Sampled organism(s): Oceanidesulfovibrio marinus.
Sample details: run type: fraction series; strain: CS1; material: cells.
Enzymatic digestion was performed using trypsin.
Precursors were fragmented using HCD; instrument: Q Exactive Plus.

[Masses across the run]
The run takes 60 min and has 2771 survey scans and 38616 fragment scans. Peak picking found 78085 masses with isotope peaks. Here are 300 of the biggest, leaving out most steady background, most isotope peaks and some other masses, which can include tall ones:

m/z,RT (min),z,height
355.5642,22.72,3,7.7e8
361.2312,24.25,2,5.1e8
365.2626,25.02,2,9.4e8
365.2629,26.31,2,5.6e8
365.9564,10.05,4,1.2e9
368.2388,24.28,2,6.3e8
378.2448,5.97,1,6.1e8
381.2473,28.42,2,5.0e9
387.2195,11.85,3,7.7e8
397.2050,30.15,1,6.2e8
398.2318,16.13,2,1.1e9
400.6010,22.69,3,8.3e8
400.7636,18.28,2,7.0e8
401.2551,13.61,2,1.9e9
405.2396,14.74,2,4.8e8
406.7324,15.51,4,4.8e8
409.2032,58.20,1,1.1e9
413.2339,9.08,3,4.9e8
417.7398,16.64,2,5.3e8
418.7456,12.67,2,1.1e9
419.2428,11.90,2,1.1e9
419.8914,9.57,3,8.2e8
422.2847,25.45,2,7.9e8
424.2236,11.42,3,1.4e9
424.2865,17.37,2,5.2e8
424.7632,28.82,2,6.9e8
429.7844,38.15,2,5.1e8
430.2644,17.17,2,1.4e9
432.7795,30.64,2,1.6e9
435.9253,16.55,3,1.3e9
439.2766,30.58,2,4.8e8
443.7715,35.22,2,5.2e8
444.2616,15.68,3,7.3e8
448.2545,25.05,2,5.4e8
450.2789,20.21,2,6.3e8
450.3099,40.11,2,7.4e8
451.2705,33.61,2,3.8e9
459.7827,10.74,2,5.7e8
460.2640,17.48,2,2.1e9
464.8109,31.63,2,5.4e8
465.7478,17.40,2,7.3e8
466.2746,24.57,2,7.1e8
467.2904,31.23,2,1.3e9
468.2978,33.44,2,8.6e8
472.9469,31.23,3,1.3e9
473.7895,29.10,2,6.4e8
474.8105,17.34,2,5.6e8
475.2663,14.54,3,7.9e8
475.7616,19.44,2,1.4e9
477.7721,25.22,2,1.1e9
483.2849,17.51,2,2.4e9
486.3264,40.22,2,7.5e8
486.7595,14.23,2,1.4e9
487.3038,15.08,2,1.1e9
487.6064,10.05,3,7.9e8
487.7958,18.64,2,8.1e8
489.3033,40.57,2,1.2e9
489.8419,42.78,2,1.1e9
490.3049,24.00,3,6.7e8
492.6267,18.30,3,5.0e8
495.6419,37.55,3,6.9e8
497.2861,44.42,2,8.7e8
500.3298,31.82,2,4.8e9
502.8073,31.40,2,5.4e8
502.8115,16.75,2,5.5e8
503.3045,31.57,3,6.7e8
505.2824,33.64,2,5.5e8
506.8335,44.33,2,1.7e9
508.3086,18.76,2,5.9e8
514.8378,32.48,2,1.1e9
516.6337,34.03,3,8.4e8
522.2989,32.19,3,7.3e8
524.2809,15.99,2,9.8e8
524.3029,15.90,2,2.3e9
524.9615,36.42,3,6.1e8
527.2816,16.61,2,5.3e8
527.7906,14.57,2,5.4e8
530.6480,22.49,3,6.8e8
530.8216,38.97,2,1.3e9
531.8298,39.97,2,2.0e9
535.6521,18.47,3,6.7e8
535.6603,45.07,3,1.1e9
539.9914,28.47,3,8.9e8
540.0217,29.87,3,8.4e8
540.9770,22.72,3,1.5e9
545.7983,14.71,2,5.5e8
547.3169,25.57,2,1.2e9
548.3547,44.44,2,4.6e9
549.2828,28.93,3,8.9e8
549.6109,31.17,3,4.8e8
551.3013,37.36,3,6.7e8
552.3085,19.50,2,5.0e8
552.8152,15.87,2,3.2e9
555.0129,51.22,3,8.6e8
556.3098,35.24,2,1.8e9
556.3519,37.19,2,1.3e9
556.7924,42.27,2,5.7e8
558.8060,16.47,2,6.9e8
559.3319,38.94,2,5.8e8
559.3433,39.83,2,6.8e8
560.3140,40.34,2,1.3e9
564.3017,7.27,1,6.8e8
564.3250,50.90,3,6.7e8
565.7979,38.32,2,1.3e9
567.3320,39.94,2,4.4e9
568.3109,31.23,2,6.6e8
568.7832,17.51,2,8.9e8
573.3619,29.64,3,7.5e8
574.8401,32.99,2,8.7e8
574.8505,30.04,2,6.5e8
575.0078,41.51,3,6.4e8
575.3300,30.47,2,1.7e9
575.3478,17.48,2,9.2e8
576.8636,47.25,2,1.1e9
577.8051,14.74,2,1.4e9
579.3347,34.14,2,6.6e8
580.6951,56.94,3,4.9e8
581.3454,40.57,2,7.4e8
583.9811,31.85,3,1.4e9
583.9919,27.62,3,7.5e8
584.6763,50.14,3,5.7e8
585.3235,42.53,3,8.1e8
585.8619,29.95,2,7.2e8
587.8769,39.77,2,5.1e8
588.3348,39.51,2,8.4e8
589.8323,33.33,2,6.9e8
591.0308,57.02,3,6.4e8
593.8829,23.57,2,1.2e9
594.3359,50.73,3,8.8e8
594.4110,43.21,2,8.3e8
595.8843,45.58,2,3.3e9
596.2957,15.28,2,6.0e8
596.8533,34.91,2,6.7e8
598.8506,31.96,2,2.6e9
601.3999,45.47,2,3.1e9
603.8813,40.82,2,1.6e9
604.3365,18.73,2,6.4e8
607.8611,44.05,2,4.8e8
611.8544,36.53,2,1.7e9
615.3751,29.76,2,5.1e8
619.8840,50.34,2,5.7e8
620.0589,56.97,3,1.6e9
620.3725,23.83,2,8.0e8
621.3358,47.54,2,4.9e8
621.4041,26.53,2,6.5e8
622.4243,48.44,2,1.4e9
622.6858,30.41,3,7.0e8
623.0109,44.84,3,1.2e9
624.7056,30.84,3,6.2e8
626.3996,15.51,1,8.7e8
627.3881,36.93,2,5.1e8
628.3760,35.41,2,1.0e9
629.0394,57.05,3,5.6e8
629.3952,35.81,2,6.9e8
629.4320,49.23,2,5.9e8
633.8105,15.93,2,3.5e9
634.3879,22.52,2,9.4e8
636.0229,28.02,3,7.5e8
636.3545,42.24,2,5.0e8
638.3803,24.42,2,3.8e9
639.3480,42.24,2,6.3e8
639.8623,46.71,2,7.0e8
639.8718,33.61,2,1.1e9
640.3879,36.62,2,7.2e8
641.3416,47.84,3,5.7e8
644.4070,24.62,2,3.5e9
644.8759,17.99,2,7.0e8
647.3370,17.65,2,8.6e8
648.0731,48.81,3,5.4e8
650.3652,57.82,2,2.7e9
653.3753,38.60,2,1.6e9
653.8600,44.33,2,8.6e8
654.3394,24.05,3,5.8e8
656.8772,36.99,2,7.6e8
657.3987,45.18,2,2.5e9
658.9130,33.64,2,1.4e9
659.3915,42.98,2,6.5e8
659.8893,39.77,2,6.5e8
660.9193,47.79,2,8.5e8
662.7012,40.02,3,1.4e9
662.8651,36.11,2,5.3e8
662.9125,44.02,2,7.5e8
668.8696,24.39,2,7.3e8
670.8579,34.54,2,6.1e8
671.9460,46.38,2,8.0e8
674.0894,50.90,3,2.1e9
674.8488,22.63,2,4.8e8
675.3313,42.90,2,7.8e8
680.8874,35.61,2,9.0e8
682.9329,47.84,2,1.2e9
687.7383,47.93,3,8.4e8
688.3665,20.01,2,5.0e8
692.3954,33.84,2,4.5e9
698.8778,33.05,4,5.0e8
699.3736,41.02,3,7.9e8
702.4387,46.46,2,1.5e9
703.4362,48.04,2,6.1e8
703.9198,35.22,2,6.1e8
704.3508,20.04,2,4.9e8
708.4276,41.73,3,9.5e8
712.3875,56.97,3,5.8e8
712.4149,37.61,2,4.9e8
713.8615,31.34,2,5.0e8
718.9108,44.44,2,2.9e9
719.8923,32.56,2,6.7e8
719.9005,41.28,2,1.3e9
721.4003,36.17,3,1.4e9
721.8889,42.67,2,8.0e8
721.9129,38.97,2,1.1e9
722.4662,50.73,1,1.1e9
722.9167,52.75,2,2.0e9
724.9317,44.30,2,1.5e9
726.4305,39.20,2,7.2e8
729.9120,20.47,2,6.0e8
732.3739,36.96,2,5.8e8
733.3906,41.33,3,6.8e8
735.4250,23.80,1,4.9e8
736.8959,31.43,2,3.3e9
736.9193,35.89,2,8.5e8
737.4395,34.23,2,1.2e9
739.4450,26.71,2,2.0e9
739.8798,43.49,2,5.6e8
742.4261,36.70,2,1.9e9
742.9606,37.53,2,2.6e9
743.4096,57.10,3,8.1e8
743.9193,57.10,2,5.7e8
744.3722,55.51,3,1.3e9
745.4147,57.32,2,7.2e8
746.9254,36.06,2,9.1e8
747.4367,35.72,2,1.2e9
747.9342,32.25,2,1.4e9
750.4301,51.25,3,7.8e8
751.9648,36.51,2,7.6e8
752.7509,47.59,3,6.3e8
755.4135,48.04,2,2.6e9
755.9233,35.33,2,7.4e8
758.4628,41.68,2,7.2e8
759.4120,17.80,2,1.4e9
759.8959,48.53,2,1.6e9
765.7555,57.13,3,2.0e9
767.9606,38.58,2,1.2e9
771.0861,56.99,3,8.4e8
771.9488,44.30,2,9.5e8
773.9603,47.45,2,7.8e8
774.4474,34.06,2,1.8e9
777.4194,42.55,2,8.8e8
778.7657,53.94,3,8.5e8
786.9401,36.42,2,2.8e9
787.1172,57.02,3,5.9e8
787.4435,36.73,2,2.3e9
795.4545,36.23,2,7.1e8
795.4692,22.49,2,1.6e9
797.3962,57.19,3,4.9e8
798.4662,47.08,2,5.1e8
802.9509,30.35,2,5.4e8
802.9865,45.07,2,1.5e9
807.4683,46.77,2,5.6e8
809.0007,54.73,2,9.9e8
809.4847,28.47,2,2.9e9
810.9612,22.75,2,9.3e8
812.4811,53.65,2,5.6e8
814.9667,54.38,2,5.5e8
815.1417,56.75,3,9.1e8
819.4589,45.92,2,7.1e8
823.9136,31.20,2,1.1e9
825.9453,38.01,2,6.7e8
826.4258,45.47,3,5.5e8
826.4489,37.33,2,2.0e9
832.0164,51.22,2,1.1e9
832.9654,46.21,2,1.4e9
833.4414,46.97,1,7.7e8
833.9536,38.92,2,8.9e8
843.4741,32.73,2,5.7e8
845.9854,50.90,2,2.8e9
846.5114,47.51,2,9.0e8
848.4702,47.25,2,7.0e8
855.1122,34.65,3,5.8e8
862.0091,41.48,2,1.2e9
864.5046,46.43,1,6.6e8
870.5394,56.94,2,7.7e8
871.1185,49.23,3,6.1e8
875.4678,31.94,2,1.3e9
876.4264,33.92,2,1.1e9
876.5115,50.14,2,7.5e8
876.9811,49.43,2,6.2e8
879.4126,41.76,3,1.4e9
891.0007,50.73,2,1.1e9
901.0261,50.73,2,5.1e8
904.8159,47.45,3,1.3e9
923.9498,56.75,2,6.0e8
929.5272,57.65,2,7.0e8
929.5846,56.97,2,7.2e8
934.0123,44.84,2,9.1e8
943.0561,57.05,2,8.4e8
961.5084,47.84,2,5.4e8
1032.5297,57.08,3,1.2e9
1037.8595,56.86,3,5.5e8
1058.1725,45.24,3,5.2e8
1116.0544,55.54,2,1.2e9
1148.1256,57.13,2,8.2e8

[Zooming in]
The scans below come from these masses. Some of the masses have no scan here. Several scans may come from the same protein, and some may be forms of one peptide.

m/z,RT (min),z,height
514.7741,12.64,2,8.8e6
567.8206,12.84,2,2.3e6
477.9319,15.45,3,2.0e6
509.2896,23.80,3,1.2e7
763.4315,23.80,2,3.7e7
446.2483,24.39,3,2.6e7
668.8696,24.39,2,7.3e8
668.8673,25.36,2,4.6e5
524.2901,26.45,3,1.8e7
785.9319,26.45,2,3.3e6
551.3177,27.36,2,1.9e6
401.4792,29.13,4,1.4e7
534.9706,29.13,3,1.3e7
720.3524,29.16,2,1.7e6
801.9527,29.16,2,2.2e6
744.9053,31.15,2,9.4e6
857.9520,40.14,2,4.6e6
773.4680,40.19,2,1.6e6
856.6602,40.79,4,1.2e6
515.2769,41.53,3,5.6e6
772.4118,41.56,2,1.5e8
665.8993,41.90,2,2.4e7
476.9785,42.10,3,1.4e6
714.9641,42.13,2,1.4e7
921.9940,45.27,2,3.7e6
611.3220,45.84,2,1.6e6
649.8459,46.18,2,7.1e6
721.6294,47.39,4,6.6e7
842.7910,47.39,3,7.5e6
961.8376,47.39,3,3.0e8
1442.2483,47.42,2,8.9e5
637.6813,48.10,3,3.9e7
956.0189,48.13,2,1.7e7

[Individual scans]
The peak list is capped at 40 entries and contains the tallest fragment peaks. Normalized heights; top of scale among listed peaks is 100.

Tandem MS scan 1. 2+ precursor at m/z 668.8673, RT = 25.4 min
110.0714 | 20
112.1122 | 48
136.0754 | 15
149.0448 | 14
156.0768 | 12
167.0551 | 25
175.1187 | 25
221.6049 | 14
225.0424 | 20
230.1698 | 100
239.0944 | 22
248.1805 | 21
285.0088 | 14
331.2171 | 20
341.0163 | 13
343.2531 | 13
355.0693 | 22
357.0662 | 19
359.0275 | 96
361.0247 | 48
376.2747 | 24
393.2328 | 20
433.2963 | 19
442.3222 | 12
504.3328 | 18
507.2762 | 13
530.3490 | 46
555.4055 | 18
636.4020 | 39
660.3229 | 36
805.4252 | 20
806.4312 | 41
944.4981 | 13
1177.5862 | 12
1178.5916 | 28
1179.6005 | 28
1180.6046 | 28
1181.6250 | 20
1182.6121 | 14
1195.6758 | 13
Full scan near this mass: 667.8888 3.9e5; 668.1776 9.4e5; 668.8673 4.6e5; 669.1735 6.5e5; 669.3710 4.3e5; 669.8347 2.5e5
Putative peptide: [+229.1629]-YNYYAGK[+229.1629]
Confidence: 90%
Next best: none close
Peak labels: 376.2747: y_1; 433.2963: y_2; 504.3328: y_3; 944.4981: y_6; 393.2328: b_1; 507.2762: b_2; 136.0754: imm(Y); 230.1698: intact tag

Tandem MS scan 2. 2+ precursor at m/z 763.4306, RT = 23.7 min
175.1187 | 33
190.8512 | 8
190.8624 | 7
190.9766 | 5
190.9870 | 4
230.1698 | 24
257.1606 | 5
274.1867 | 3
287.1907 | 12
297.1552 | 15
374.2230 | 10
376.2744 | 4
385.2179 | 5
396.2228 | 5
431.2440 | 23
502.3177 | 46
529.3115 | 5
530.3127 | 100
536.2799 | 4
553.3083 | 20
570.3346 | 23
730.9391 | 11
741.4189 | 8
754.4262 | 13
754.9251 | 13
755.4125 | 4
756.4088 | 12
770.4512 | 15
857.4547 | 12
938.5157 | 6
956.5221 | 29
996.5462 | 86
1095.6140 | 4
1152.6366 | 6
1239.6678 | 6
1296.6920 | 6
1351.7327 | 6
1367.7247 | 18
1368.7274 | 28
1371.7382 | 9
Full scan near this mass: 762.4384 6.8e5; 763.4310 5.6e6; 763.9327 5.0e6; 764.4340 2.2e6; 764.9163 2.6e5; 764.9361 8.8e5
Putative peptide: [+229.1629]-GSGVPETVPAQVR
Confidence: 99%
Next best: none close
Peak labels: 175.1187: y_1; 274.1867: y_2; 570.3346: y_5; 770.4512: y_7; 996.5462: y_9; 1095.6140: y_10; 1152.6366: y_11; 1239.6678: y_12; 287.1907: b_1; 374.2230: b_2; 431.2440: b_3; 530.3127: b_4; 756.4088: b_6; 857.4547: b_7; 956.5221: b_8; 1351.7327: b_12; 257.1606: y_2-NH3; 385.2179: y_3-NH3; 553.3083: y_5-NH3; 938.5157: b_8-H2O; 502.3177: a_4; 754.4262: parent-H2O 2+; 297.1552: int(PAQ); 396.2228: int(VPAQ); 230.1698: intact tag; 754.9251: parent-H2O 2+ 13C

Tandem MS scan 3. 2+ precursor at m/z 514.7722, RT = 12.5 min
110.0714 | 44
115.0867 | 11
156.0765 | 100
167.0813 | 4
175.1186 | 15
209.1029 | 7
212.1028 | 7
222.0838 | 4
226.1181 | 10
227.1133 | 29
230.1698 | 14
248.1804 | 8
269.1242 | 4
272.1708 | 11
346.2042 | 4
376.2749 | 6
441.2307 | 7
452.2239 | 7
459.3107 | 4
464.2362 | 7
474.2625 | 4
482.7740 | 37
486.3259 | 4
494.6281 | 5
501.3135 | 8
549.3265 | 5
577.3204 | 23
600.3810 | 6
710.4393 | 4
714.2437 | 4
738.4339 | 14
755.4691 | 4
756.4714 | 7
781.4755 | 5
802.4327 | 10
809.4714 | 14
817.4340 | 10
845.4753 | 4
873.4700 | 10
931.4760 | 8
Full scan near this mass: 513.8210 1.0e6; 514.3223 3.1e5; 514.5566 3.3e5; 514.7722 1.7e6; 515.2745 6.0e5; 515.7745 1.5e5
Putative peptide: [+229.1629]-SM[+15.9949]LPQAH
Confidence: 95%
Next best: none close
Peak labels: 156.0765: y_1; 227.1133: y_2; 452.2239: y_4; 464.2362: b_2; 577.3204: b_3; 802.4327: b_5; 873.4700: b_6; 209.1029: y_2-H2O; 738.4339: b_5-CH4SO; 809.4714: b_6-CH4SO; 549.3265: a_3; 845.4753: a_6; 482.7740: parent-CH4SO 2+; 226.1181: int(PQ); 110.0714: imm(H); 230.1698: intact tag

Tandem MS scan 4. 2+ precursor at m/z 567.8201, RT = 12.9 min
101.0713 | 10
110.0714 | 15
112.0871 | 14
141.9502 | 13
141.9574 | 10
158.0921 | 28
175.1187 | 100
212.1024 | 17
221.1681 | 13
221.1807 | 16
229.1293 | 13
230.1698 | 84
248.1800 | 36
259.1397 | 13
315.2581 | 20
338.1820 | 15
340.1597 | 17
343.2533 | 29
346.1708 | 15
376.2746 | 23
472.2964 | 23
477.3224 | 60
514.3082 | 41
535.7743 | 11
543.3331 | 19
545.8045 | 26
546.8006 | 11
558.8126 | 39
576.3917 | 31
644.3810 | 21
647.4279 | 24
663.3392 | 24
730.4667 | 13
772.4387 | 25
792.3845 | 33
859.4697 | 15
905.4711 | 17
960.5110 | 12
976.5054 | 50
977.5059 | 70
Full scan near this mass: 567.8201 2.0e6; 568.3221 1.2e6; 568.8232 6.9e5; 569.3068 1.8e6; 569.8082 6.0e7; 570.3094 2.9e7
Putative peptide: [+229.1629]-LEATQSTR
Confidence: 99%
Next best: none close
Peak labels: 175.1187: y_1; 663.3392: y_6; 792.3845: y_7; 343.2533: b_1; 472.2964: b_2; 543.3331: b_3; 644.3810: b_4; 772.4387: b_5; 859.4697: b_6; 960.5110: b_7; 158.0921: y_1-NH3; 259.1397: y_2-NH3; 346.1708: y_3-NH3; 315.2581: a_1; 558.8126: parent-H2O 2+; 101.0713: imm(Q); 112.0871: imm(R-NH3); 230.1698: intact tag

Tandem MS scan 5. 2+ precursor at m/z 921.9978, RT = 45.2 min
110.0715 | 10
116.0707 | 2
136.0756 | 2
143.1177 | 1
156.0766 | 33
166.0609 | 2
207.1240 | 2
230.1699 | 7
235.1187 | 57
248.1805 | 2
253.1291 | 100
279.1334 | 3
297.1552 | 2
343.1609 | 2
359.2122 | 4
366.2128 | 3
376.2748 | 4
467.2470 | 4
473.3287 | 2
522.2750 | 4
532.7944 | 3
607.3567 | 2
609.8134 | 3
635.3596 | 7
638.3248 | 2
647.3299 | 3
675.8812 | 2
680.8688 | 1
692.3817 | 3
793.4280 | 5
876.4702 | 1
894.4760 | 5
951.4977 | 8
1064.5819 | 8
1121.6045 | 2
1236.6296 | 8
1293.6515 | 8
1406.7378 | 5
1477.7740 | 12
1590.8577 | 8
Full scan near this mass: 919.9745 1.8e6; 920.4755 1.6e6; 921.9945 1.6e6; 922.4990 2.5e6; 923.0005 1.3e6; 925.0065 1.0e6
Putative peptide: [+229.1629]-EYLGTTGIGDGIAIPH
Confidence: 99%
Next best: none close
Peak labels: 156.0766: y_1; 253.1291: y_2; 366.2128: y_3; 607.3567: y_6; 359.2122: b_1; 522.2750: b_2; 635.3596: b_3; 692.3817: b_4; 793.4280: b_5; 894.4760: b_6; 951.4977: b_7; 1064.5819: b_8; 1121.6045: b_9; 1236.6296: b_10; 1293.6515: b_11; 1406.7378: b_12; 1477.7740: b_13; 1590.8577: b_14; 235.1187: y_2-H2O; 876.4702: b_6-H2O; 343.1609: int(GIGD); 110.0715: imm(H); 136.0756: imm(Y); 230.1699: intact tag

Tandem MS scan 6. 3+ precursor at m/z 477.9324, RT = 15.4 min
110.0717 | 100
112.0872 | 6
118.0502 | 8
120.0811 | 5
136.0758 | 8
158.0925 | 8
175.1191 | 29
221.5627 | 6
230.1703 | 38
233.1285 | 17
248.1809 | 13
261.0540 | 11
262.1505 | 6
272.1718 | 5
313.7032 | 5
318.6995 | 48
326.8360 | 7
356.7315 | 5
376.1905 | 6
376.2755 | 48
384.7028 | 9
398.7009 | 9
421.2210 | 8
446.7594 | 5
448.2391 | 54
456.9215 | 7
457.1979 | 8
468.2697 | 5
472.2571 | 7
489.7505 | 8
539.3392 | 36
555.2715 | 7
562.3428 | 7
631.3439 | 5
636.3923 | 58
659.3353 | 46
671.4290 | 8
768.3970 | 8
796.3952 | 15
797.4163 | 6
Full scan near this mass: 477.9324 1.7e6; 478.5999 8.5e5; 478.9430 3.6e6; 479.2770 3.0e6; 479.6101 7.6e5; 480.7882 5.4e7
Putative peptide: [+229.1629]-W[+31.9898]PNHPYK[+229.1629]
Confidence: 90%
Next best: none close
Peak labels: 376.2755: y_1; 539.3392: y_2; 636.3923: y_3; 318.6995: y_3 2+; 448.2391: b_1; 659.3353: b_3; 796.3952: b_4; 398.7009: b_4 2+; 631.3439: a_3; 768.3970: a_4; 472.2571: parent-NH3 3+; 110.0717: imm(H); 136.0758: imm(Y); 230.1703: intact tag

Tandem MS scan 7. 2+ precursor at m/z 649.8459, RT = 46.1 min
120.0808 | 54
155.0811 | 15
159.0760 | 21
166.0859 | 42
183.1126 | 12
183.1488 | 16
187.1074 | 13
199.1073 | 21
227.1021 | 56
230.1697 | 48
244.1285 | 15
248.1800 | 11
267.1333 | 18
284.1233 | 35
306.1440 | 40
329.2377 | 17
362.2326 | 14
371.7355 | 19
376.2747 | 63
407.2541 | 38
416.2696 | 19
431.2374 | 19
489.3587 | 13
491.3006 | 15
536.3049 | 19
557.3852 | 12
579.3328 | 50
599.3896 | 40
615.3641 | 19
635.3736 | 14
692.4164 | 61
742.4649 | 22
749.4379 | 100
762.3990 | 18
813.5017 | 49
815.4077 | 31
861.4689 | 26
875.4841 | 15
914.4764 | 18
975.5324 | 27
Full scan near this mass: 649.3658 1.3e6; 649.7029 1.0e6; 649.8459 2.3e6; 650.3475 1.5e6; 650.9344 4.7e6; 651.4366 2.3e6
Putative peptide: [+229.1629]-VSYLGPEGTF
Confidence: 99%
Next best: none close
Peak labels: 166.0859: y_1; 267.1333: y_2; 329.2377: b_1; 416.2696: b_2; 579.3328: b_3; 692.4164: b_4; 749.4379: b_5; 975.5324: b_7; 306.1440: y_3-H2O; 284.1233: int(GPE); 120.0808: imm(F); 230.1697: intact tag

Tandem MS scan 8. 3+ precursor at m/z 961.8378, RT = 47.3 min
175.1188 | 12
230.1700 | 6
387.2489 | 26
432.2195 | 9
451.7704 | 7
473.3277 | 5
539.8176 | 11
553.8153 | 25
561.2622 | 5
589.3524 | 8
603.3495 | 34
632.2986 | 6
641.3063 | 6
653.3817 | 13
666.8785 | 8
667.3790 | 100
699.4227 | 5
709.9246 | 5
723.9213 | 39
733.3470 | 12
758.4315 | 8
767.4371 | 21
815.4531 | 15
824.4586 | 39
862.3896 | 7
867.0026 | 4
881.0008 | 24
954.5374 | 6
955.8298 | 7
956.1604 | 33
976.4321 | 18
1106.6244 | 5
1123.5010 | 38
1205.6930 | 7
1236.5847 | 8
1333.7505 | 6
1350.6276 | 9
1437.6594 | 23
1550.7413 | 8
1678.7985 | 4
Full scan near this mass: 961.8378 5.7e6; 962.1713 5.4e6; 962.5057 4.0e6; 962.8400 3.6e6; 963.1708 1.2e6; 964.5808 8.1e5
Putative peptide: [+229.1629]-AK[+229.1629]DEGFVQISNIFNETAEQER
Confidence: 99%
Next best: none close
Peak labels: 175.1188: y_1; 432.2195: y_3; 561.2622: y_4; 632.2986: y_5; 733.3470: y_6; 862.3896: y_7; 976.4321: y_8; 1123.5010: y_9; 1236.5847: y_10; 1350.6276: y_11; 1437.6594: y_12; 1550.7413: y_13; 1678.7985: y_14; 387.2489: b_3 2+; 451.7704: b_4 2+; 1106.6244: b_6; 553.8153: b_6 2+; 1205.6930: b_7; 603.3495: b_7 2+; 1333.7505: b_8; 667.3790: b_8 2+; 723.9213: b_9 2+; 767.4371: b_10 2+; 824.4586: b_11 2+; 881.0008: b_12 2+; 954.5374: b_13 2+; 758.4315: b_10-H2O 2+; 815.4531: b_11-H2O 2+; 955.8298: parent-H2O 3+; 956.1604: parent-NH3 3+; 230.1700: intact tag

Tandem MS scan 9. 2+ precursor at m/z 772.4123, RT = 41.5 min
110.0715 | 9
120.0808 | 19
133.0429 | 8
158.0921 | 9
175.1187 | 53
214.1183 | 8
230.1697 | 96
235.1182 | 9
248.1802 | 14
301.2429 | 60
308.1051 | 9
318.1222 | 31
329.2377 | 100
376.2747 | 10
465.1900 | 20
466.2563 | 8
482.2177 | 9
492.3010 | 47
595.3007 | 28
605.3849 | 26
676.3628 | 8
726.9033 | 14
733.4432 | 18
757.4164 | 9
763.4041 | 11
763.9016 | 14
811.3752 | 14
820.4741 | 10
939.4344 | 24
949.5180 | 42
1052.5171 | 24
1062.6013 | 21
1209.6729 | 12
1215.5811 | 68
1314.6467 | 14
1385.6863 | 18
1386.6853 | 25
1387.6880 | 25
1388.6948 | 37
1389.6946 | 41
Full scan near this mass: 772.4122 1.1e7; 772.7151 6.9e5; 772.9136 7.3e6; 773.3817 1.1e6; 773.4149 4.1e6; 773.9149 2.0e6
Putative peptide: [+229.1629]-VYIQSEIFC[+57.0215]R
Confidence: 99%
Next best: none close
Peak labels: 175.1187: y_1; 482.2177: y_3; 595.3007: y_4; 811.3752: y_6; 939.4344: y_7; 1052.5171: y_8; 1215.5811: y_9; 329.2377: b_1; 492.3010: b_2; 605.3849: b_3; 733.4432: b_4; 820.4741: b_5; 949.5180: b_6; 1062.6013: b_7; 1209.6729: b_8; 158.0921: y_1-NH3; 318.1222: y_2-NH3; 465.1900: y_3-NH3; 301.2429: a_1; 763.4041: parent-H2O 2+; 763.9016: parent-NH3 2+; 308.1051: int(FC[+57.0215]); 120.0808: imm(F); 133.0429: imm(C(cam)); 230.1697: intact tag

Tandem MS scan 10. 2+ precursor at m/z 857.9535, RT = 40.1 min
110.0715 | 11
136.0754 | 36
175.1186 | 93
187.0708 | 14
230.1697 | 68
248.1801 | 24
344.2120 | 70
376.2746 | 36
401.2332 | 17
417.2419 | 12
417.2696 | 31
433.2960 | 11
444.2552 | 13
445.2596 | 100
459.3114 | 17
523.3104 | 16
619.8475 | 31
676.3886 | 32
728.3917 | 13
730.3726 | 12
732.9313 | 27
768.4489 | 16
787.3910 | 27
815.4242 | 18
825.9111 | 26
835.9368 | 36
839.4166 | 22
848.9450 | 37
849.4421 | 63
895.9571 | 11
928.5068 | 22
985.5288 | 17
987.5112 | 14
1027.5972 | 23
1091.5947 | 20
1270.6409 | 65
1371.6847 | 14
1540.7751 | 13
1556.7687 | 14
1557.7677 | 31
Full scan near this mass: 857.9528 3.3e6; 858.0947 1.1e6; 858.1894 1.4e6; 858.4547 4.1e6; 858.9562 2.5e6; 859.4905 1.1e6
Putative peptide: [+229.1629]-NTPWSLGPSELER
Confidence: 99%
Next best: none close
Peak labels: 175.1186: y_1; 417.2419: y_3; 730.3726: y_6; 787.3910: y_7; 987.5112: y_9; 1270.6409: y_11; 1371.6847: y_12; 344.2120: b_1; 445.2596: b_2; 728.3917: b_4; 815.4242: b_5; 928.5068: b_6; 985.5288: b_7; 1540.7751: b_12; 417.2696: a_2; 848.9450: parent-H2O 2+; 849.4421: parent-NH3 2+; 230.1697: intact tag

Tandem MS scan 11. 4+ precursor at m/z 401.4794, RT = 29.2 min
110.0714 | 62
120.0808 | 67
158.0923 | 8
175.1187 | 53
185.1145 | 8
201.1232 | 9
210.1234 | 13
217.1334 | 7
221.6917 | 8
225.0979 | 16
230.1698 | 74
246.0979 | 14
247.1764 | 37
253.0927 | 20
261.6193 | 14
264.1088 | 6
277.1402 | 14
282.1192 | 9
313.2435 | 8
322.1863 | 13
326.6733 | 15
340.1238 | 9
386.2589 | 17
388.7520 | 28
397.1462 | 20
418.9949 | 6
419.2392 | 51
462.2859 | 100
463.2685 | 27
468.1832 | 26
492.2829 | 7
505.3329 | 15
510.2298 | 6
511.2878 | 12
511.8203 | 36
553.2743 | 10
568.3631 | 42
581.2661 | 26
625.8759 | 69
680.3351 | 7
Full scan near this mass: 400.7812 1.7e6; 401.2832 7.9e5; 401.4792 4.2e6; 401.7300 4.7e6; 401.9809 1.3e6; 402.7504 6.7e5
Putative peptide: AGSHDLVFK[+229.1629]PFR
Confidence: 99%
Next best: none close
Peak labels: 175.1187: y_1; 322.1863: y_2; 419.2392: y_3; 210.1234: y_3 2+; 388.7520: y_4 2+; 462.2859: y_5 2+; 511.8203: y_6 2+; 568.3631: y_7 2+; 625.8759: y_8 2+; 463.2685: y_9 3+; 492.2829: y_10 3+; 511.2878: y_11 3+; 468.1832: b_5; 581.2661: b_6; 680.3351: b_7; 158.0923: y_1-NH3; 553.2743: a_6; 225.0979: int(SH); 253.0927: int(HD); 264.1088: int(GSH-H2O); 282.1192: int(GSH); 340.1238: int(SHD); 397.1462: int(GSHD); 505.3329: int(FK[+229.1629]); 110.0714: imm(H); 120.0808: imm(F); 230.1698: intact tag

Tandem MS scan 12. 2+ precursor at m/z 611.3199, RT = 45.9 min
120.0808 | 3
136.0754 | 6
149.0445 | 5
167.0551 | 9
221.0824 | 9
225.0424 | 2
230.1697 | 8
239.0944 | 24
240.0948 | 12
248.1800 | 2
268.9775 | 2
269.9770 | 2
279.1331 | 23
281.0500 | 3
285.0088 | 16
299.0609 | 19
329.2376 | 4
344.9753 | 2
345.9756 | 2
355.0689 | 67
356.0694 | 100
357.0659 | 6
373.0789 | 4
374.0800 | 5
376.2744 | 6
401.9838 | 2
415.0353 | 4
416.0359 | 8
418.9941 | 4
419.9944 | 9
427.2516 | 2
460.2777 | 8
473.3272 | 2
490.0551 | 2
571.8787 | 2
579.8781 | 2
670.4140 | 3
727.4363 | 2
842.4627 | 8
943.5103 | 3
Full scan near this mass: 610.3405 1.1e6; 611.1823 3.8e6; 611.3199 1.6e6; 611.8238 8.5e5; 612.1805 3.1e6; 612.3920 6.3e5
Putative peptide: [+229.1629]-VMPLGDTPY
Confidence: 75%
Next best: none close
Peak labels: 279.1331: y_2; 329.2376: b_1; 460.2777: b_2; 670.4140: b_4; 727.4363: b_5; 842.4627: b_6; 943.5103: b_7; 136.0754: imm(Y); 230.1697: intact tag

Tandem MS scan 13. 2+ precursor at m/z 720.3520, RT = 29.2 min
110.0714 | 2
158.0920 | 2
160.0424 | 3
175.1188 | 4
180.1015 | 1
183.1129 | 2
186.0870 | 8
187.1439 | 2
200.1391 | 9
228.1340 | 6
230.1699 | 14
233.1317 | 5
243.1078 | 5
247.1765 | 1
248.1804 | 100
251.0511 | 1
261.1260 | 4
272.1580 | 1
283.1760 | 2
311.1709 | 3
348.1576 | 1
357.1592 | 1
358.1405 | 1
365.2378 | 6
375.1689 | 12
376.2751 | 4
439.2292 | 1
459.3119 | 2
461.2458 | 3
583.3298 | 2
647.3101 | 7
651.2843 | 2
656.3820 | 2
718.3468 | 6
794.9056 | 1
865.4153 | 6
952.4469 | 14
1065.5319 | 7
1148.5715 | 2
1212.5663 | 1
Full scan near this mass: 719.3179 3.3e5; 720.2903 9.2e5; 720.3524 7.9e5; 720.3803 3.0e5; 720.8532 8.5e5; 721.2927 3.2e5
Putative peptide: NLM[+15.9949]ISFAGESQAR
Confidence: 99%
Next best: none close
Peak labels: 175.1188: y_1; 461.2458: y_4; 647.3101: y_6; 718.3468: y_7; 865.4153: y_8; 952.4469: y_9; 1065.5319: y_10; 1212.5663: y_11; 228.1340: b_2; 375.1689: b_3; 158.0920: y_1-NH3; 1148.5715: y_11-CH4SO; 311.1709: b_3-CH4SO; 357.1592: b_3-H2O; 358.1405: b_3-NH3; 200.1391: a_2; 348.1576: int(M[+15.9949]IS)

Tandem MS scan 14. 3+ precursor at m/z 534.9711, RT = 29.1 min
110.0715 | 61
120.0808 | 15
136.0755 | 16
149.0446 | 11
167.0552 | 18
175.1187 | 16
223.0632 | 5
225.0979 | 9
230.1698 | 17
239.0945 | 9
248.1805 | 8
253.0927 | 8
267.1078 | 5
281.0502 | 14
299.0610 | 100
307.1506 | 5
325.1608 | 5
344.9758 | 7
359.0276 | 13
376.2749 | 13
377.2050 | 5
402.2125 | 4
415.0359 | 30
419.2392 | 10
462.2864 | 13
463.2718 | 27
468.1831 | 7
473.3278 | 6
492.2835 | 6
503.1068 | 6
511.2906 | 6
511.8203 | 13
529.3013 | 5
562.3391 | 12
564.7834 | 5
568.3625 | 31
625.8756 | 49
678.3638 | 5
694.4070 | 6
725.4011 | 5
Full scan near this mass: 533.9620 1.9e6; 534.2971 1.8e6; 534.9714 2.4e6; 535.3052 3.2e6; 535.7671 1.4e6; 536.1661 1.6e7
The same neutral mass as scan 11, in a different charge state and at about the same time. Shared peaks include scan 11's y_3, y_5 2+, y_6 2+, y_7 2+, y_8 2+, y_9 3+, y_10 3+ and y_11 3+.
Putative peptide: AGSHDLVFK[+229.1629]PFR
Confidence: 99%
Next best: none close
Peak labels: 175.1187: y_1; 419.2392: y_3; 462.2864: y_5 2+; 511.8203: y_6 2+; 568.3625: y_7 2+; 625.8756: y_8 2+; 694.4070: y_9 2+; 463.2718: y_9 3+; 492.2835: y_10 3+; 511.2906: y_11 3+; 468.1831: b_5; 402.2125: y_3-NH3; 110.0715: imm(H); 120.0808: imm(F); 230.1698: intact tag

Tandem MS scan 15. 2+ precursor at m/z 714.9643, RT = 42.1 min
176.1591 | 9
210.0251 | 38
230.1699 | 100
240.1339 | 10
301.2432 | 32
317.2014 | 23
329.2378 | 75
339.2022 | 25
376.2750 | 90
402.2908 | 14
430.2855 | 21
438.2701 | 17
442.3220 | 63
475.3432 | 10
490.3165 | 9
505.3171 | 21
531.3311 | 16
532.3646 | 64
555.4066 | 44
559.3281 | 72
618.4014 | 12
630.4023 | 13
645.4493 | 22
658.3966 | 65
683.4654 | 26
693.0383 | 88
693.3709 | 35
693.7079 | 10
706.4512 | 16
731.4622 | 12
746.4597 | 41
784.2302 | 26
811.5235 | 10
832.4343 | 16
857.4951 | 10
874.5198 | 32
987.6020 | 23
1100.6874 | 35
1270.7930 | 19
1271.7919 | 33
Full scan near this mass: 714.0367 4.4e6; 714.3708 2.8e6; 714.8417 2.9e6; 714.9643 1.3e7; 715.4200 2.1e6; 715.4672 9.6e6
Putative peptide: [+229.1629]-VLIQGALEK[+229.1629]
Confidence: 99%
Next best: none close
Peak labels: 376.2750: y_1; 505.3171: y_2; 618.4014: y_3; 746.4597: y_5; 874.5198: y_6; 987.6020: y_7; 1100.6874: y_8; 329.2378: b_1; 442.3220: b_2; 555.4066: b_3; 683.4654: b_4; 811.5235: b_6; 857.4951: y_6-NH3; 301.2432: a_1; 706.4512: parent-NH3 2+; 230.1699: intact tag

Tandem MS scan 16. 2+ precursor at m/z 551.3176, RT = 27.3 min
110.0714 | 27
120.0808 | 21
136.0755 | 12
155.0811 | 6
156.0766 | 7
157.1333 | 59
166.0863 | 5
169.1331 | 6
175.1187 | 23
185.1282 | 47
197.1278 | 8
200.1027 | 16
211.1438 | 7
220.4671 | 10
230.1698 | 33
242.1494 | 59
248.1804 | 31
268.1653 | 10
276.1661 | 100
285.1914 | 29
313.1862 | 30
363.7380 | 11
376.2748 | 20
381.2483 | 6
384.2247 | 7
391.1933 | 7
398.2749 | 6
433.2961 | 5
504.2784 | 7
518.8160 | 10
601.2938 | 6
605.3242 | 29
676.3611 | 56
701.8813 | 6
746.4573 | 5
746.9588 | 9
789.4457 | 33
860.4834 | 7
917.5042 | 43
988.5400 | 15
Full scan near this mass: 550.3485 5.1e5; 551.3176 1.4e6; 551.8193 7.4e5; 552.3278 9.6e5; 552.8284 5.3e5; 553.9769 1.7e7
Putative peptide: LAGALATLDTR
Confidence: 99%
Next best: none close
Peak labels: 175.1187: y_1; 276.1661: y_2; 391.1933: y_3; 504.2784: y_4; 605.3242: y_5; 676.3611: y_6; 789.4457: y_7; 860.4834: y_8; 917.5042: y_9; 988.5400: y_10; 185.1282: b_2; 242.1494: b_3; 313.1862: b_4; 157.1333: a_2; 285.1914: a_4; 200.1027: int(AGA)

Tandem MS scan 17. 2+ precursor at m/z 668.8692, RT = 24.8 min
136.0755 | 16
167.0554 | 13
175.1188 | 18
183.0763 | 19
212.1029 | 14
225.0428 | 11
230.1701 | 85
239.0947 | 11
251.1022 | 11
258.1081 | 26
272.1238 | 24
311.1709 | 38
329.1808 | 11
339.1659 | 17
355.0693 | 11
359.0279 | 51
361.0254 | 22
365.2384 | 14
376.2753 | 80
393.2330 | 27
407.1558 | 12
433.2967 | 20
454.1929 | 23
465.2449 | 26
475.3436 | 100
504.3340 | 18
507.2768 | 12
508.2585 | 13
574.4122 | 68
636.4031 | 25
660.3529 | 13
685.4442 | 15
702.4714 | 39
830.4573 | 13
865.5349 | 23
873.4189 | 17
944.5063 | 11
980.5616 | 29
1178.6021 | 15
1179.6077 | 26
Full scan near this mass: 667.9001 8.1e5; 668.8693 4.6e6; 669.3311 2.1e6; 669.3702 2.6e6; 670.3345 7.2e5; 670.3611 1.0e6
Same precursor as scan 1. Shared peaks include scan 1's b_1, b_2, y_1, y_2, y_3 and y_6.
Putative peptide: [+229.1629]-YNYYAGK[+229.1629]
Confidence: 99%
Next best: none close
Peak labels: 376.2753: y_1; 433.2967: y_2; 504.3340: y_3; 830.4573: y_5; 944.5063: y_6; 393.2330: b_1; 507.2768: b_2; 365.2384: a_1; 660.3529: parent-NH3 2+; 136.0755: imm(Y); 230.1701: intact tag

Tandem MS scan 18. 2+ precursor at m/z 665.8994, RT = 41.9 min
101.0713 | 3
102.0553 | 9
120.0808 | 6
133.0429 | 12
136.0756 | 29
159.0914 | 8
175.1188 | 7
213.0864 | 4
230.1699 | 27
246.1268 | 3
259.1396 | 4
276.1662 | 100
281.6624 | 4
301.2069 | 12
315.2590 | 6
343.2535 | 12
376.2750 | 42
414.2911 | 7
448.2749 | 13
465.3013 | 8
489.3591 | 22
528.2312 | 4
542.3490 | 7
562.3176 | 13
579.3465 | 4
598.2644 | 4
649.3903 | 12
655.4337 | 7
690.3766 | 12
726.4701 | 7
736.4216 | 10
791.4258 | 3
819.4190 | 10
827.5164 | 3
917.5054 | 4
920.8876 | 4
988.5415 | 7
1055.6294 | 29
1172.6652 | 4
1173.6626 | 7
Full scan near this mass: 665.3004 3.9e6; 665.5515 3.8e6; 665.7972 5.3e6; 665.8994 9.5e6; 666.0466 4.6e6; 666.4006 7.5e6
Compared with scan 16, this peptide measures about 229.16 Da heavier. Shared peaks include scan 16's y_1, y_2, y_9 and y_10. Shifted by that mass: scan 16's b_2 to 414.2911, b_4 to 542.3490.
Putative peptide: [+229.1629]-LAGALATLDTR
Confidence: 99%
Next best: none close
Peak labels: 175.1188: y_1; 276.1662: y_2; 917.5054: y_9; 988.5415: y_10; 343.2535: b_1; 414.2911: b_2; 542.3490: b_4; 655.4337: b_5; 726.4701: b_6; 827.5164: b_7; 1055.6294: b_9; 259.1396: y_2-NH3; 315.2590: a_1; 230.1699: intact tag

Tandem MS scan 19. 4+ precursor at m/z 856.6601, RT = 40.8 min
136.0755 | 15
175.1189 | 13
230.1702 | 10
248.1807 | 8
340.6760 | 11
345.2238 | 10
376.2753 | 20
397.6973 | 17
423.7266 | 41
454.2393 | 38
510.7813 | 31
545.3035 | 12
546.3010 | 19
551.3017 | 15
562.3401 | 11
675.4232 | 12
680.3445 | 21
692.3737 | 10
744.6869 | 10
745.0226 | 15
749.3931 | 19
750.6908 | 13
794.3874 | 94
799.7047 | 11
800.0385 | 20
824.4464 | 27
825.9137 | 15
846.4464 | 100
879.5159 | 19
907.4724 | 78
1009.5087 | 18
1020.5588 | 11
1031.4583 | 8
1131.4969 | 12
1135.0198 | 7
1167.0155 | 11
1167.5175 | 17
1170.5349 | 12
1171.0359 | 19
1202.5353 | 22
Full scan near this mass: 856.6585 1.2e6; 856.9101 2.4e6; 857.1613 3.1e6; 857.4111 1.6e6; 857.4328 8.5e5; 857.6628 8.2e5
Putative peptide: [+229.1629]-GTYENLIAAAEGEHHENTTM[+15.9949]YPGFAEVAR
Confidence: 99%
Next best: none close
Peak labels: 175.1189: y_1; 345.2238: y_3; 545.3035: y_5; 692.3737: y_6; 749.3931: y_7; 846.4464: y_8; 423.7266: y_8 2+; 1009.5087: y_9; 1031.4583: y_18 2+; 1131.4969: y_20 2+; 1167.0155: y_21 2+; 1202.5353: y_22 2+; 551.3017: b_3; 680.3445: b_4; 794.3874: b_5; 907.4724: b_6; 1020.5588: b_7; 1135.0198: y_21-CH4SO 2+; 1170.5349: y_22-CH4SO 2+; 136.0755: imm(Y); 230.1702: intact tag; 1167.5175: y_21 2+ 13C; 1171.0359: y_22-CH4SO 2+ 13C

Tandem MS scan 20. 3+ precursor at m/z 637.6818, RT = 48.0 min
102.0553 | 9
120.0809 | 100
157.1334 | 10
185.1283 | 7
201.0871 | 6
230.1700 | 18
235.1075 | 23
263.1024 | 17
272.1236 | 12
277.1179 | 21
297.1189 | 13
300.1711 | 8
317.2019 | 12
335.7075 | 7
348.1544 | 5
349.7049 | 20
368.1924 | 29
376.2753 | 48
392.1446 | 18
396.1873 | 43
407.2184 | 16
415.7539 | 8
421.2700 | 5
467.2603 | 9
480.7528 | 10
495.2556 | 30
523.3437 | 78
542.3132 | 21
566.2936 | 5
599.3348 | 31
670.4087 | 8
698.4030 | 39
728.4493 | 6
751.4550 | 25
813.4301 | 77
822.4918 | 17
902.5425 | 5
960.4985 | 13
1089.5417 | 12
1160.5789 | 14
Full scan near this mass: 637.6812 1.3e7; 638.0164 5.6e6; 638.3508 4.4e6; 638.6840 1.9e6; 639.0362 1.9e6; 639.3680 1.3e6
Putative peptide: [+229.1629]-SPQGVDFEALDFK[+229.1629]
Confidence: 99%
Next best: none close
Peak labels: 376.2753: y_1; 523.3437: y_2; 751.4550: y_4; 822.4918: y_5; 317.2019: b_1; 542.3132: b_3; 599.3348: b_4; 698.4030: b_5; 813.4301: b_6; 960.4985: b_7; 1089.5417: b_8; 1160.5789: b_9; 467.2603: y_6-H2O 2+; 670.4087: a_5; 157.1334: int(AL-CO); 185.1283: int(AL); 201.0871: int(EA); 235.1075: int(DF-CO); 263.1024: int(DF); 272.1236: int(GVD); 277.1179: int(FE); 348.1544: int(FEA); 392.1446: int(DFE); 102.0553: imm(E); 120.0809: imm(F); 230.1700: intact tag

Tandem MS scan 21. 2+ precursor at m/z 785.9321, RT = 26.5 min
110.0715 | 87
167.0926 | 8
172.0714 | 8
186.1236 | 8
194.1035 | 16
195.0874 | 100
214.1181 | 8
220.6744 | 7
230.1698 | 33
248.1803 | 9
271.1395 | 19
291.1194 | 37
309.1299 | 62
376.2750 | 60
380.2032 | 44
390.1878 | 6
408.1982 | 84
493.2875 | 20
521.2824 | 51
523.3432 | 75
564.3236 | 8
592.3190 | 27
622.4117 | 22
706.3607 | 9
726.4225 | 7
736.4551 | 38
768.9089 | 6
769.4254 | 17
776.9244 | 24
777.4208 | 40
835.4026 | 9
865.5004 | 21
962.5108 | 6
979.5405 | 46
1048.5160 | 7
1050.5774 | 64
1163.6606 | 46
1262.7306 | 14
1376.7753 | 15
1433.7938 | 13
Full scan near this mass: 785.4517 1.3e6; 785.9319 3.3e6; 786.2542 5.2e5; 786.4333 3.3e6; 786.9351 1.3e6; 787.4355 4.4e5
Putative peptide: HGNVLANENVFK[+229.1629]
Confidence: 99%
Next best: none close
Peak labels: 376.2750: y_1; 523.3432: y_2; 622.4117: y_3; 736.4551: y_4; 865.5004: y_5; 979.5405: y_6; 1050.5774: y_7; 1163.6606: y_8; 1262.7306: y_9; 1376.7753: y_10; 1433.7938: y_11; 195.0874: b_2; 309.1299: b_3; 408.1982: b_4; 521.2824: b_5; 592.3190: b_6; 706.3607: b_7; 835.4026: b_8; 1048.5160: b_10; 962.5108: y_6-NH3; 291.1194: b_3-H2O; 390.1878: b_4-H2O; 167.0926: a_2; 380.2032: a_4; 493.2875: a_5; 564.3236: a_6; 776.9244: parent-H2O 2+; 777.4208: parent-NH3 2+; 172.0714: int(GN); 186.1236: int(NV-CO); 214.1181: int(NV); 271.1395: int(GNV); 110.0715: imm(H); 230.1698: intact tag

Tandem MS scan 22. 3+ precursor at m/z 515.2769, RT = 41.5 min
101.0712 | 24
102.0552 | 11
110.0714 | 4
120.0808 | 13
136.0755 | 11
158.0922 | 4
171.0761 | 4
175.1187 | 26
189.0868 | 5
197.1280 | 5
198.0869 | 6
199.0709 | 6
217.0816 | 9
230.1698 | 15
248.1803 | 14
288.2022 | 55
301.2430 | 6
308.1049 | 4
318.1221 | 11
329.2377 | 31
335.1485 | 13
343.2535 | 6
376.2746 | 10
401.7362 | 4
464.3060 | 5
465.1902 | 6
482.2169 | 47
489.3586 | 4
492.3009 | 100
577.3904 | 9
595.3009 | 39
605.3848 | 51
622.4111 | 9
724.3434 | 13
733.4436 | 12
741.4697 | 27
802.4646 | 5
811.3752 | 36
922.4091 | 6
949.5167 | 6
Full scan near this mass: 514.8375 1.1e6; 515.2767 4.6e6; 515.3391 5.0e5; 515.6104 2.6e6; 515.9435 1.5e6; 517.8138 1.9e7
Same neutral mass as scan 9, in a different charge state and at about the same time. Shared peaks include scan 9's b_2, b_3, b_4, b_6, y_1, y_3, y_4 and y_6.
Putative peptide: [+229.1629]-VYIQSEIFC[+57.0215]R
Confidence: 99%
Next best: none close
Peak labels: 175.1187: y_1; 335.1485: y_2; 482.2169: y_3; 595.3009: y_4; 724.3434: y_5; 811.3752: y_6; 329.2377: b_1; 492.3009: b_2; 605.3848: b_3; 733.4436: b_4; 949.5167: b_6; 158.0922: y_1-NH3; 318.1221: y_2-NH3; 465.1902: y_3-NH3; 922.4091: y_7-NH3; 802.4646: b_5-H2O; 301.2430: a_1; 464.3060: a_2; 577.3904: a_3; 189.0868: int(SE-CO); 199.0709: int(SE-H2O); 217.0816: int(SE); 308.1049: int(FC[+57.0215]); 101.0712: imm(Q); 102.0552: imm(E); 120.0808: imm(F); 136.0755: imm(Y); 230.1698: intact tag

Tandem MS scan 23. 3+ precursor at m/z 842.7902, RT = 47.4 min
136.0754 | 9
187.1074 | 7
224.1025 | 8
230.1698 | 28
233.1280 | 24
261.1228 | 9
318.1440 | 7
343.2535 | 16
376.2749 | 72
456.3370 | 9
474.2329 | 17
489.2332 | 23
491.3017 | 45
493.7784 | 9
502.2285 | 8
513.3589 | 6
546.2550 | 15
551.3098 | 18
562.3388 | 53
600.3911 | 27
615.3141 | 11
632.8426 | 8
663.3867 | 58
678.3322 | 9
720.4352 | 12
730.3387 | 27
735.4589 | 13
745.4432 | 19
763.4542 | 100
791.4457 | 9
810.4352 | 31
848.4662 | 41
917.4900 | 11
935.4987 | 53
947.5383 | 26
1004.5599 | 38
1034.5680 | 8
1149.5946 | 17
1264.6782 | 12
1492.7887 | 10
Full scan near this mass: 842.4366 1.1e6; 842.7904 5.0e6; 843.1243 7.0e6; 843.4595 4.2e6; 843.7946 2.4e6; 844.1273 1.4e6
Putative peptide: [+229.1629]-ILGSYPSGPYLDVSGQTADK[+229.1629]
Confidence: 99%
Next best: none close
Peak labels: 376.2749: y_1; 491.3017: y_2; 562.3388: y_3; 663.3867: y_4; 791.4457: y_5; 848.4662: y_6; 935.4987: y_7; 1034.5680: y_8; 1149.5946: y_9; 343.2535: b_1; 456.3370: b_2; 513.3589: b_3; 600.3911: b_4; 763.4542: b_5; 947.5383: b_7; 1004.5599: b_8; 1264.6782: b_10; 1492.7887: b_12; 917.4900: y_7-H2O; 745.4432: b_5-H2O; 735.4589: a_5; 187.1074: int(VS); 233.1280: int(YP-CO); 261.1228: int(YP); 318.1440: int(GPY); 489.2332: int(PYLD); 502.2285: int(PSGPY); 615.3141: int(PSGPYL); 136.0754: imm(Y); 230.1698: intact tag

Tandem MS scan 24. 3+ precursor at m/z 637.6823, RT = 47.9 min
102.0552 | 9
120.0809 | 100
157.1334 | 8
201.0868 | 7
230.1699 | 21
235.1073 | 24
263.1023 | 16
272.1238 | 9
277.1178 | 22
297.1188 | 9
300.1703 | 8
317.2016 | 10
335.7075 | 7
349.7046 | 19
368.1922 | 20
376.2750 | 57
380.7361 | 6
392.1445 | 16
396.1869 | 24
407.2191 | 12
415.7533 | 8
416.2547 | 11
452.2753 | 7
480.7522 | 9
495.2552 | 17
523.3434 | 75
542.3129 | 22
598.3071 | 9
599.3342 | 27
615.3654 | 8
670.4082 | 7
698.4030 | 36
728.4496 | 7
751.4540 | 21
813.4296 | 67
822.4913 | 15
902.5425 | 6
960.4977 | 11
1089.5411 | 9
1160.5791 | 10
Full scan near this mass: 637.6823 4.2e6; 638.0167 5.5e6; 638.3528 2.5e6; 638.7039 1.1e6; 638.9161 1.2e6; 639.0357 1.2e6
The same precursor as scan 20 and at about the same time. The peaks in common include scan 20's b_6, b_7, b_8, b_9, y_1, y_2, y_4 and y_5.
Putative peptide: [+229.1629]-SPQGVDFEALDFK[+229.1629]
Confidence: 99%
Next best: none close
Peak labels: 376.2750: y_1; 523.3434: y_2; 751.4540: y_4; 822.4913: y_5; 317.2016: b_1; 542.3129: b_3; 599.3342: b_4; 698.4030: b_5; 813.4296: b_6; 960.4977: b_7; 1089.5411: b_8; 1160.5791: b_9; 598.3071: y_8-H2O 2+; 670.4082: a_5; 201.0868: int(EA); 235.1073: int(DF-CO); 263.1023: int(DF); 272.1238: int(GVD); 277.1178: int(FE); 392.1445: int(DFE); 102.0552: imm(E); 120.0809: imm(F); 230.1699: intact tag

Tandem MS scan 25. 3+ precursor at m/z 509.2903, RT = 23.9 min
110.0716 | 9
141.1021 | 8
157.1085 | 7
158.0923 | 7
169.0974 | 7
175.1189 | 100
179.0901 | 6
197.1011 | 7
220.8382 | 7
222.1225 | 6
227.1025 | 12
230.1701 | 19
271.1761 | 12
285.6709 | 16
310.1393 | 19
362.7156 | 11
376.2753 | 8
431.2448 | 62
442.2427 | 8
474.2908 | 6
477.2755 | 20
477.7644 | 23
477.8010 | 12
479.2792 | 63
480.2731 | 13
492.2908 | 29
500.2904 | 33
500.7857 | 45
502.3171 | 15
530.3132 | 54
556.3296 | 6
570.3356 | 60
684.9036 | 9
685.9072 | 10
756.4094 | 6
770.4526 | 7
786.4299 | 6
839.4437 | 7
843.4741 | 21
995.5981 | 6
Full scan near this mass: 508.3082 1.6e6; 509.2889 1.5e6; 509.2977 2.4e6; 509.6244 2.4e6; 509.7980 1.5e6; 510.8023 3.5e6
Same neutral mass as scan 2, at another charge and at about the same time. Recurring here: scan 2's b_3, b_4, b_6, y_1, y_5 and y_7.
Putative peptide: [+229.1629]-GSGVPETVPAQVR
Confidence: 90%
Next best: none close
Peak labels: 175.1189: y_1; 570.3356: y_5; 285.6709: y_5 2+; 770.4526: y_7; 431.2448: b_3; 530.3132: b_4; 756.4094: b_6; 157.1085: y_1-H2O; 158.0923: y_1-NH3; 839.4437: b_7-H2O; 502.3171: a_4; 141.1021: int(PA-CO); 169.0974: int(PA); 227.1025: int(PE); 230.1701: intact tag

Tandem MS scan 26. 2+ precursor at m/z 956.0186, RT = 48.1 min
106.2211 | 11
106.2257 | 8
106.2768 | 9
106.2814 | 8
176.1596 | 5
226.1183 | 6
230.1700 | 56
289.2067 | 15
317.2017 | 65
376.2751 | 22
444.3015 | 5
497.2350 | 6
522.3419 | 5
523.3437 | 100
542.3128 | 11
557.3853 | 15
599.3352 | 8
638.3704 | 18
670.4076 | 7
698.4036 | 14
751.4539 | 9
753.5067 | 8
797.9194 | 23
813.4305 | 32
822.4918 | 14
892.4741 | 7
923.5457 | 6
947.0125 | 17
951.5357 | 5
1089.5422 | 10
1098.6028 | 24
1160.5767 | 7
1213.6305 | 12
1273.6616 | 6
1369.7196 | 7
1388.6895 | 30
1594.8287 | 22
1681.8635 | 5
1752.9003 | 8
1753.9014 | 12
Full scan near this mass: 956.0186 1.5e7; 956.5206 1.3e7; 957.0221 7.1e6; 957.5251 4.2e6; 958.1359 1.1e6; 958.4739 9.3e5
The same neutral mass as scan 20, at another charge and at about the same time. Shared peaks include scan 20's b_5, b_6, b_8, b_9, y_1, y_2, y_4 and y_5.
Putative peptide: [+229.1629]-SPQGVDFEALDFK[+229.1629]
Confidence: 99%
Next best: none close
Peak labels: 376.2751: y_1; 523.3437: y_2; 638.3704: y_3; 751.4539: y_4; 822.4918: y_5; 951.5357: y_6; 1098.6028: y_7; 1213.6305: y_8; 1369.7196: y_10; 1594.8287: y_12; 797.9194: y_12 2+; 317.2017: b_1; 542.3128: b_3; 599.3352: b_4; 698.4036: b_5; 813.4305: b_6; 1089.5422: b_8; 1160.5767: b_9; 1273.6616: b_10; 1388.6895: b_11; 289.2067: a_1; 670.4076: a_5; 947.0125: parent-H2O 2+; 226.1183: int(PQ); 497.2350: int(PQGVD); 230.1700: intact tag

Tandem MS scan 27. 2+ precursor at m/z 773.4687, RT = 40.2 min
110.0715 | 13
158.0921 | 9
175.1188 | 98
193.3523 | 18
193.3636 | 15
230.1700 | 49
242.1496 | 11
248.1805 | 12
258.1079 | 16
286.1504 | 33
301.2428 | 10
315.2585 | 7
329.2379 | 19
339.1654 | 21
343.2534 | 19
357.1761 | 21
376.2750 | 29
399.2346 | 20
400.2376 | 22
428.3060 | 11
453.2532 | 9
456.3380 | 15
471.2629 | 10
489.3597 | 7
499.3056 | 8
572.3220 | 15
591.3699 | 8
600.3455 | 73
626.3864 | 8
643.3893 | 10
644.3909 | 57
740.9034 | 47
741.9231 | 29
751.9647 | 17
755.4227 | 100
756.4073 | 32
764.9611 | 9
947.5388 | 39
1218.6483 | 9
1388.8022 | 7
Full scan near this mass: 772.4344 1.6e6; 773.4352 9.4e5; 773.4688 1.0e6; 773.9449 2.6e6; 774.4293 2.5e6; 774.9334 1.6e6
Putative peptide: [+229.1629]-GAVDTAIEAIK[+229.1629]
Confidence: 45%
Next best: none close
Peak labels: 376.2750: y_1; 489.3597: y_2; 572.3220: b_4; 764.9611: parent-NH3 2+; 230.1700: intact tag

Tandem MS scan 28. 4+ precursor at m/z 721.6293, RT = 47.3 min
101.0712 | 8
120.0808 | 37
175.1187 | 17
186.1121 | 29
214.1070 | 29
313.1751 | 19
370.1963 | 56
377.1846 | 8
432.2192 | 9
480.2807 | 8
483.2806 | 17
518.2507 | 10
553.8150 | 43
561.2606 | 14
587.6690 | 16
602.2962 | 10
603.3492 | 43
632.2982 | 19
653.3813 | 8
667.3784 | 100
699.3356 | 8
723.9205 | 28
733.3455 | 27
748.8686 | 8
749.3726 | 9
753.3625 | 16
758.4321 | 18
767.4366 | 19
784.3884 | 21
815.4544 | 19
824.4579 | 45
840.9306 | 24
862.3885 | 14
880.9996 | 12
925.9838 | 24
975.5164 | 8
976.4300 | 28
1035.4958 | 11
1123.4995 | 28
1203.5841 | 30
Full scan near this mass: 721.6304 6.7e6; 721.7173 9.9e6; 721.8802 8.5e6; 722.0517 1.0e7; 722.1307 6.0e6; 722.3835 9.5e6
Same neutral mass as scan 8, in a different charge state and at about the same time. The peaks in common include scan 8's y_1, y_3, y_4, y_5, y_6, y_7, y_8 and y_9.
Putative peptide: [+229.1629]-AK[+229.1629]DEGFVQISNIFNETAEQER
Confidence: 99%
Next best: none close
Peak labels: 175.1187: y_1; 432.2192: y_3; 561.2606: y_4; 632.2982: y_5; 733.3455: y_6; 862.3885: y_7; 976.4300: y_8; 1123.4995: y_9; 480.2807: b_5 2+; 553.8150: b_6 2+; 603.3492: b_7 2+; 667.3784: b_8 2+; 723.9205: b_9 2+; 767.4366: b_10 2+; 824.4579: b_11 2+; 880.9996: b_12 2+; 758.4321: b_10-H2O 2+; 815.4544: b_11-H2O 2+; 101.0712: imm(Q); 120.0808: imm(F)

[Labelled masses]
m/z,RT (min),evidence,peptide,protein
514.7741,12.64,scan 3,[+229.1629]-SM[+15.9949]LPQAH,pheA
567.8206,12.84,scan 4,[+229.1629]-LEATQSTR,Chemotaxis protein (A0A6P1ZE19)
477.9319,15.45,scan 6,[+229.1629]-W[+31.9898]PNHPYK[+229.1629],Class I SAM-dependent methyltransferase (A0ABX6NHS8)
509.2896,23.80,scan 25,[+229.1629]-GSGVPETVPAQVR,Chemotaxis protein (A0A6P1ZE19)
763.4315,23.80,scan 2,[+229.1629]-GSGVPETVPAQVR,Chemotaxis protein (A0A6P1ZE19)
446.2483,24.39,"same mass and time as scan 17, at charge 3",[+229.1629]-YNYYAGK[+229.1629],Rubrerythrin (A0A6P1ZBI9)
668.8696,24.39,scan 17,[+229.1629]-YNYYAGK[+229.1629],Rubrerythrin (A0A6P1ZBI9)
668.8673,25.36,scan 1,[+229.1629]-YNYYAGK[+229.1629],Rubrerythrin (A0A6P1ZBI9)
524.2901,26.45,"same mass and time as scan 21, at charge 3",HGNVLANENVFK[+229.1629],Class I SAM-dependent methyltransferase (A0ABX6NHS8)
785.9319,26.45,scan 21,HGNVLANENVFK[+229.1629],Class I SAM-dependent methyltransferase (A0ABX6NHS8)
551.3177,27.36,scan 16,LAGALATLDTR,Chemotaxis protein (A0A6P1ZE19)
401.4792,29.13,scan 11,AGSHDLVFK[+229.1629]PFR,pheA
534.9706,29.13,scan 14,AGSHDLVFK[+229.1629]PFR,pheA
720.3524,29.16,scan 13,NLM[+15.9949]ISFAGESQAR,Rubrerythrin (A0A6P1ZBI9)
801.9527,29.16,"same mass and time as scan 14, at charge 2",AGSHDLVFK[+229.1629]PFR,pheA
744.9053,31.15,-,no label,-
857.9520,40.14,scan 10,[+229.1629]-NTPWSLGPSELER,Chemotaxis protein (A0A6P1ZE19)
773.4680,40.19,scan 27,[+229.1629]-GAVDTAIEAIK[+229.1629] (only a guess),"Sigma-54-dependent Fis family transcriptional regulator (A0A6P1ZCE1), if the peptide is right"
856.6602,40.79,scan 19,[+229.1629]-GTYENLIAAAEGEHHENTTM[+15.9949]YPGFAEVAR,Rubrerythrin (A0A6P1ZBI9)
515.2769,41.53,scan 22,[+229.1629]-VYIQSEIFC[+57.0215]R,pheA
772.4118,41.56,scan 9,[+229.1629]-VYIQSEIFC[+57.0215]R,pheA
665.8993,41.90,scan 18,[+229.1629]-LAGALATLDTR,Chemotaxis protein (A0A6P1ZE19)
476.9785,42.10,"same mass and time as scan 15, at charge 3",[+229.1629]-VLIQGALEK[+229.1629],Sigma-54-dependent Fis family transcriptional regulator (A0A6P1ZCE1)
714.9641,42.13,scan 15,[+229.1629]-VLIQGALEK[+229.1629],Sigma-54-dependent Fis family transcriptional regulator (A0A6P1ZCE1)
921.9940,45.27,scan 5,[+229.1629]-EYLGTTGIGDGIAIPH,PTS sugar transporter subunit IIA (A0A6P1ZDZ3)
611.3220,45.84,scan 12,[+229.1629]-VMPLGDTPY (uncertain),"Chemotaxis protein (A0A6P1ZE19), if the peptide is right"
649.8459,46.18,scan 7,[+229.1629]-VSYLGPEGTF,pheA
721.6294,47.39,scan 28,[+229.1629]-AK[+229.1629]DEGFVQISNIFNETAEQER,Rubrerythrin (A0A6P1ZBI9)
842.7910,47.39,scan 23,[+229.1629]-ILGSYPSGPYLDVSGQTADK[+229.1629],pheA
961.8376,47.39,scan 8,[+229.1629]-AK[+229.1629]DEGFVQISNIFNETAEQER,Rubrerythrin (A0A6P1ZBI9)
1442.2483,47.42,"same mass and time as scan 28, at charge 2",[+229.1629]-AK[+229.1629]DEGFVQISNIFNETAEQER,Rubrerythrin (A0A6P1ZBI9)
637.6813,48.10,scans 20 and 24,[+229.1629]-SPQGVDFEALDFK[+229.1629],PTS sugar transporter subunit IIA (A0A6P1ZDZ3)
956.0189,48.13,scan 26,[+229.1629]-SPQGVDFEALDFK[+229.1629],PTS sugar transporter subunit IIA (A0A6P1ZDZ3)

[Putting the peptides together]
- Scans 1, 8, 13, 17, 19 and 28: 4 peptides of Rubrerythrin (DQK91_18450, A0A6P1ZBI9). These scans cover residues 15-27, 30-57 and 85-113 of its 194 residues.
- Scans 2, 4, 10, 16, 18 and 25: 4 peptides of Chemotaxis protein (DQK91_13875, A0A6P1ZE19). These scans cover residues 489-499, 715-722, 739-751 and 763-775 of its 783 residues. Scan 12 may belong here too.
- Scans 3, 7, 9, 11, 14, 22 and 23: 5 peptides of Bifunctional chorismate mutase/prephenate dehydratase (pheA, A0ABX6NGV6). These scans cover residues 55-66, 107-116, 176-185, 219-225 and 371-390 of its 394 residues.
- Scans 5, 20, 24 and 26: 2 peptides of PTS sugar transporter subunit IIA (DQK91_20895, A0A6P1ZDZ3). These scans cover residues 52-67 and 83-95 of its 149 residues.
- Scans 6 and 21: 2 peptides of Class I SAM-dependent methyltransferase (E8L03_13100, A0ABX6NHS8). These scans cover residues 227-233 and 243-254 of its 302 residues.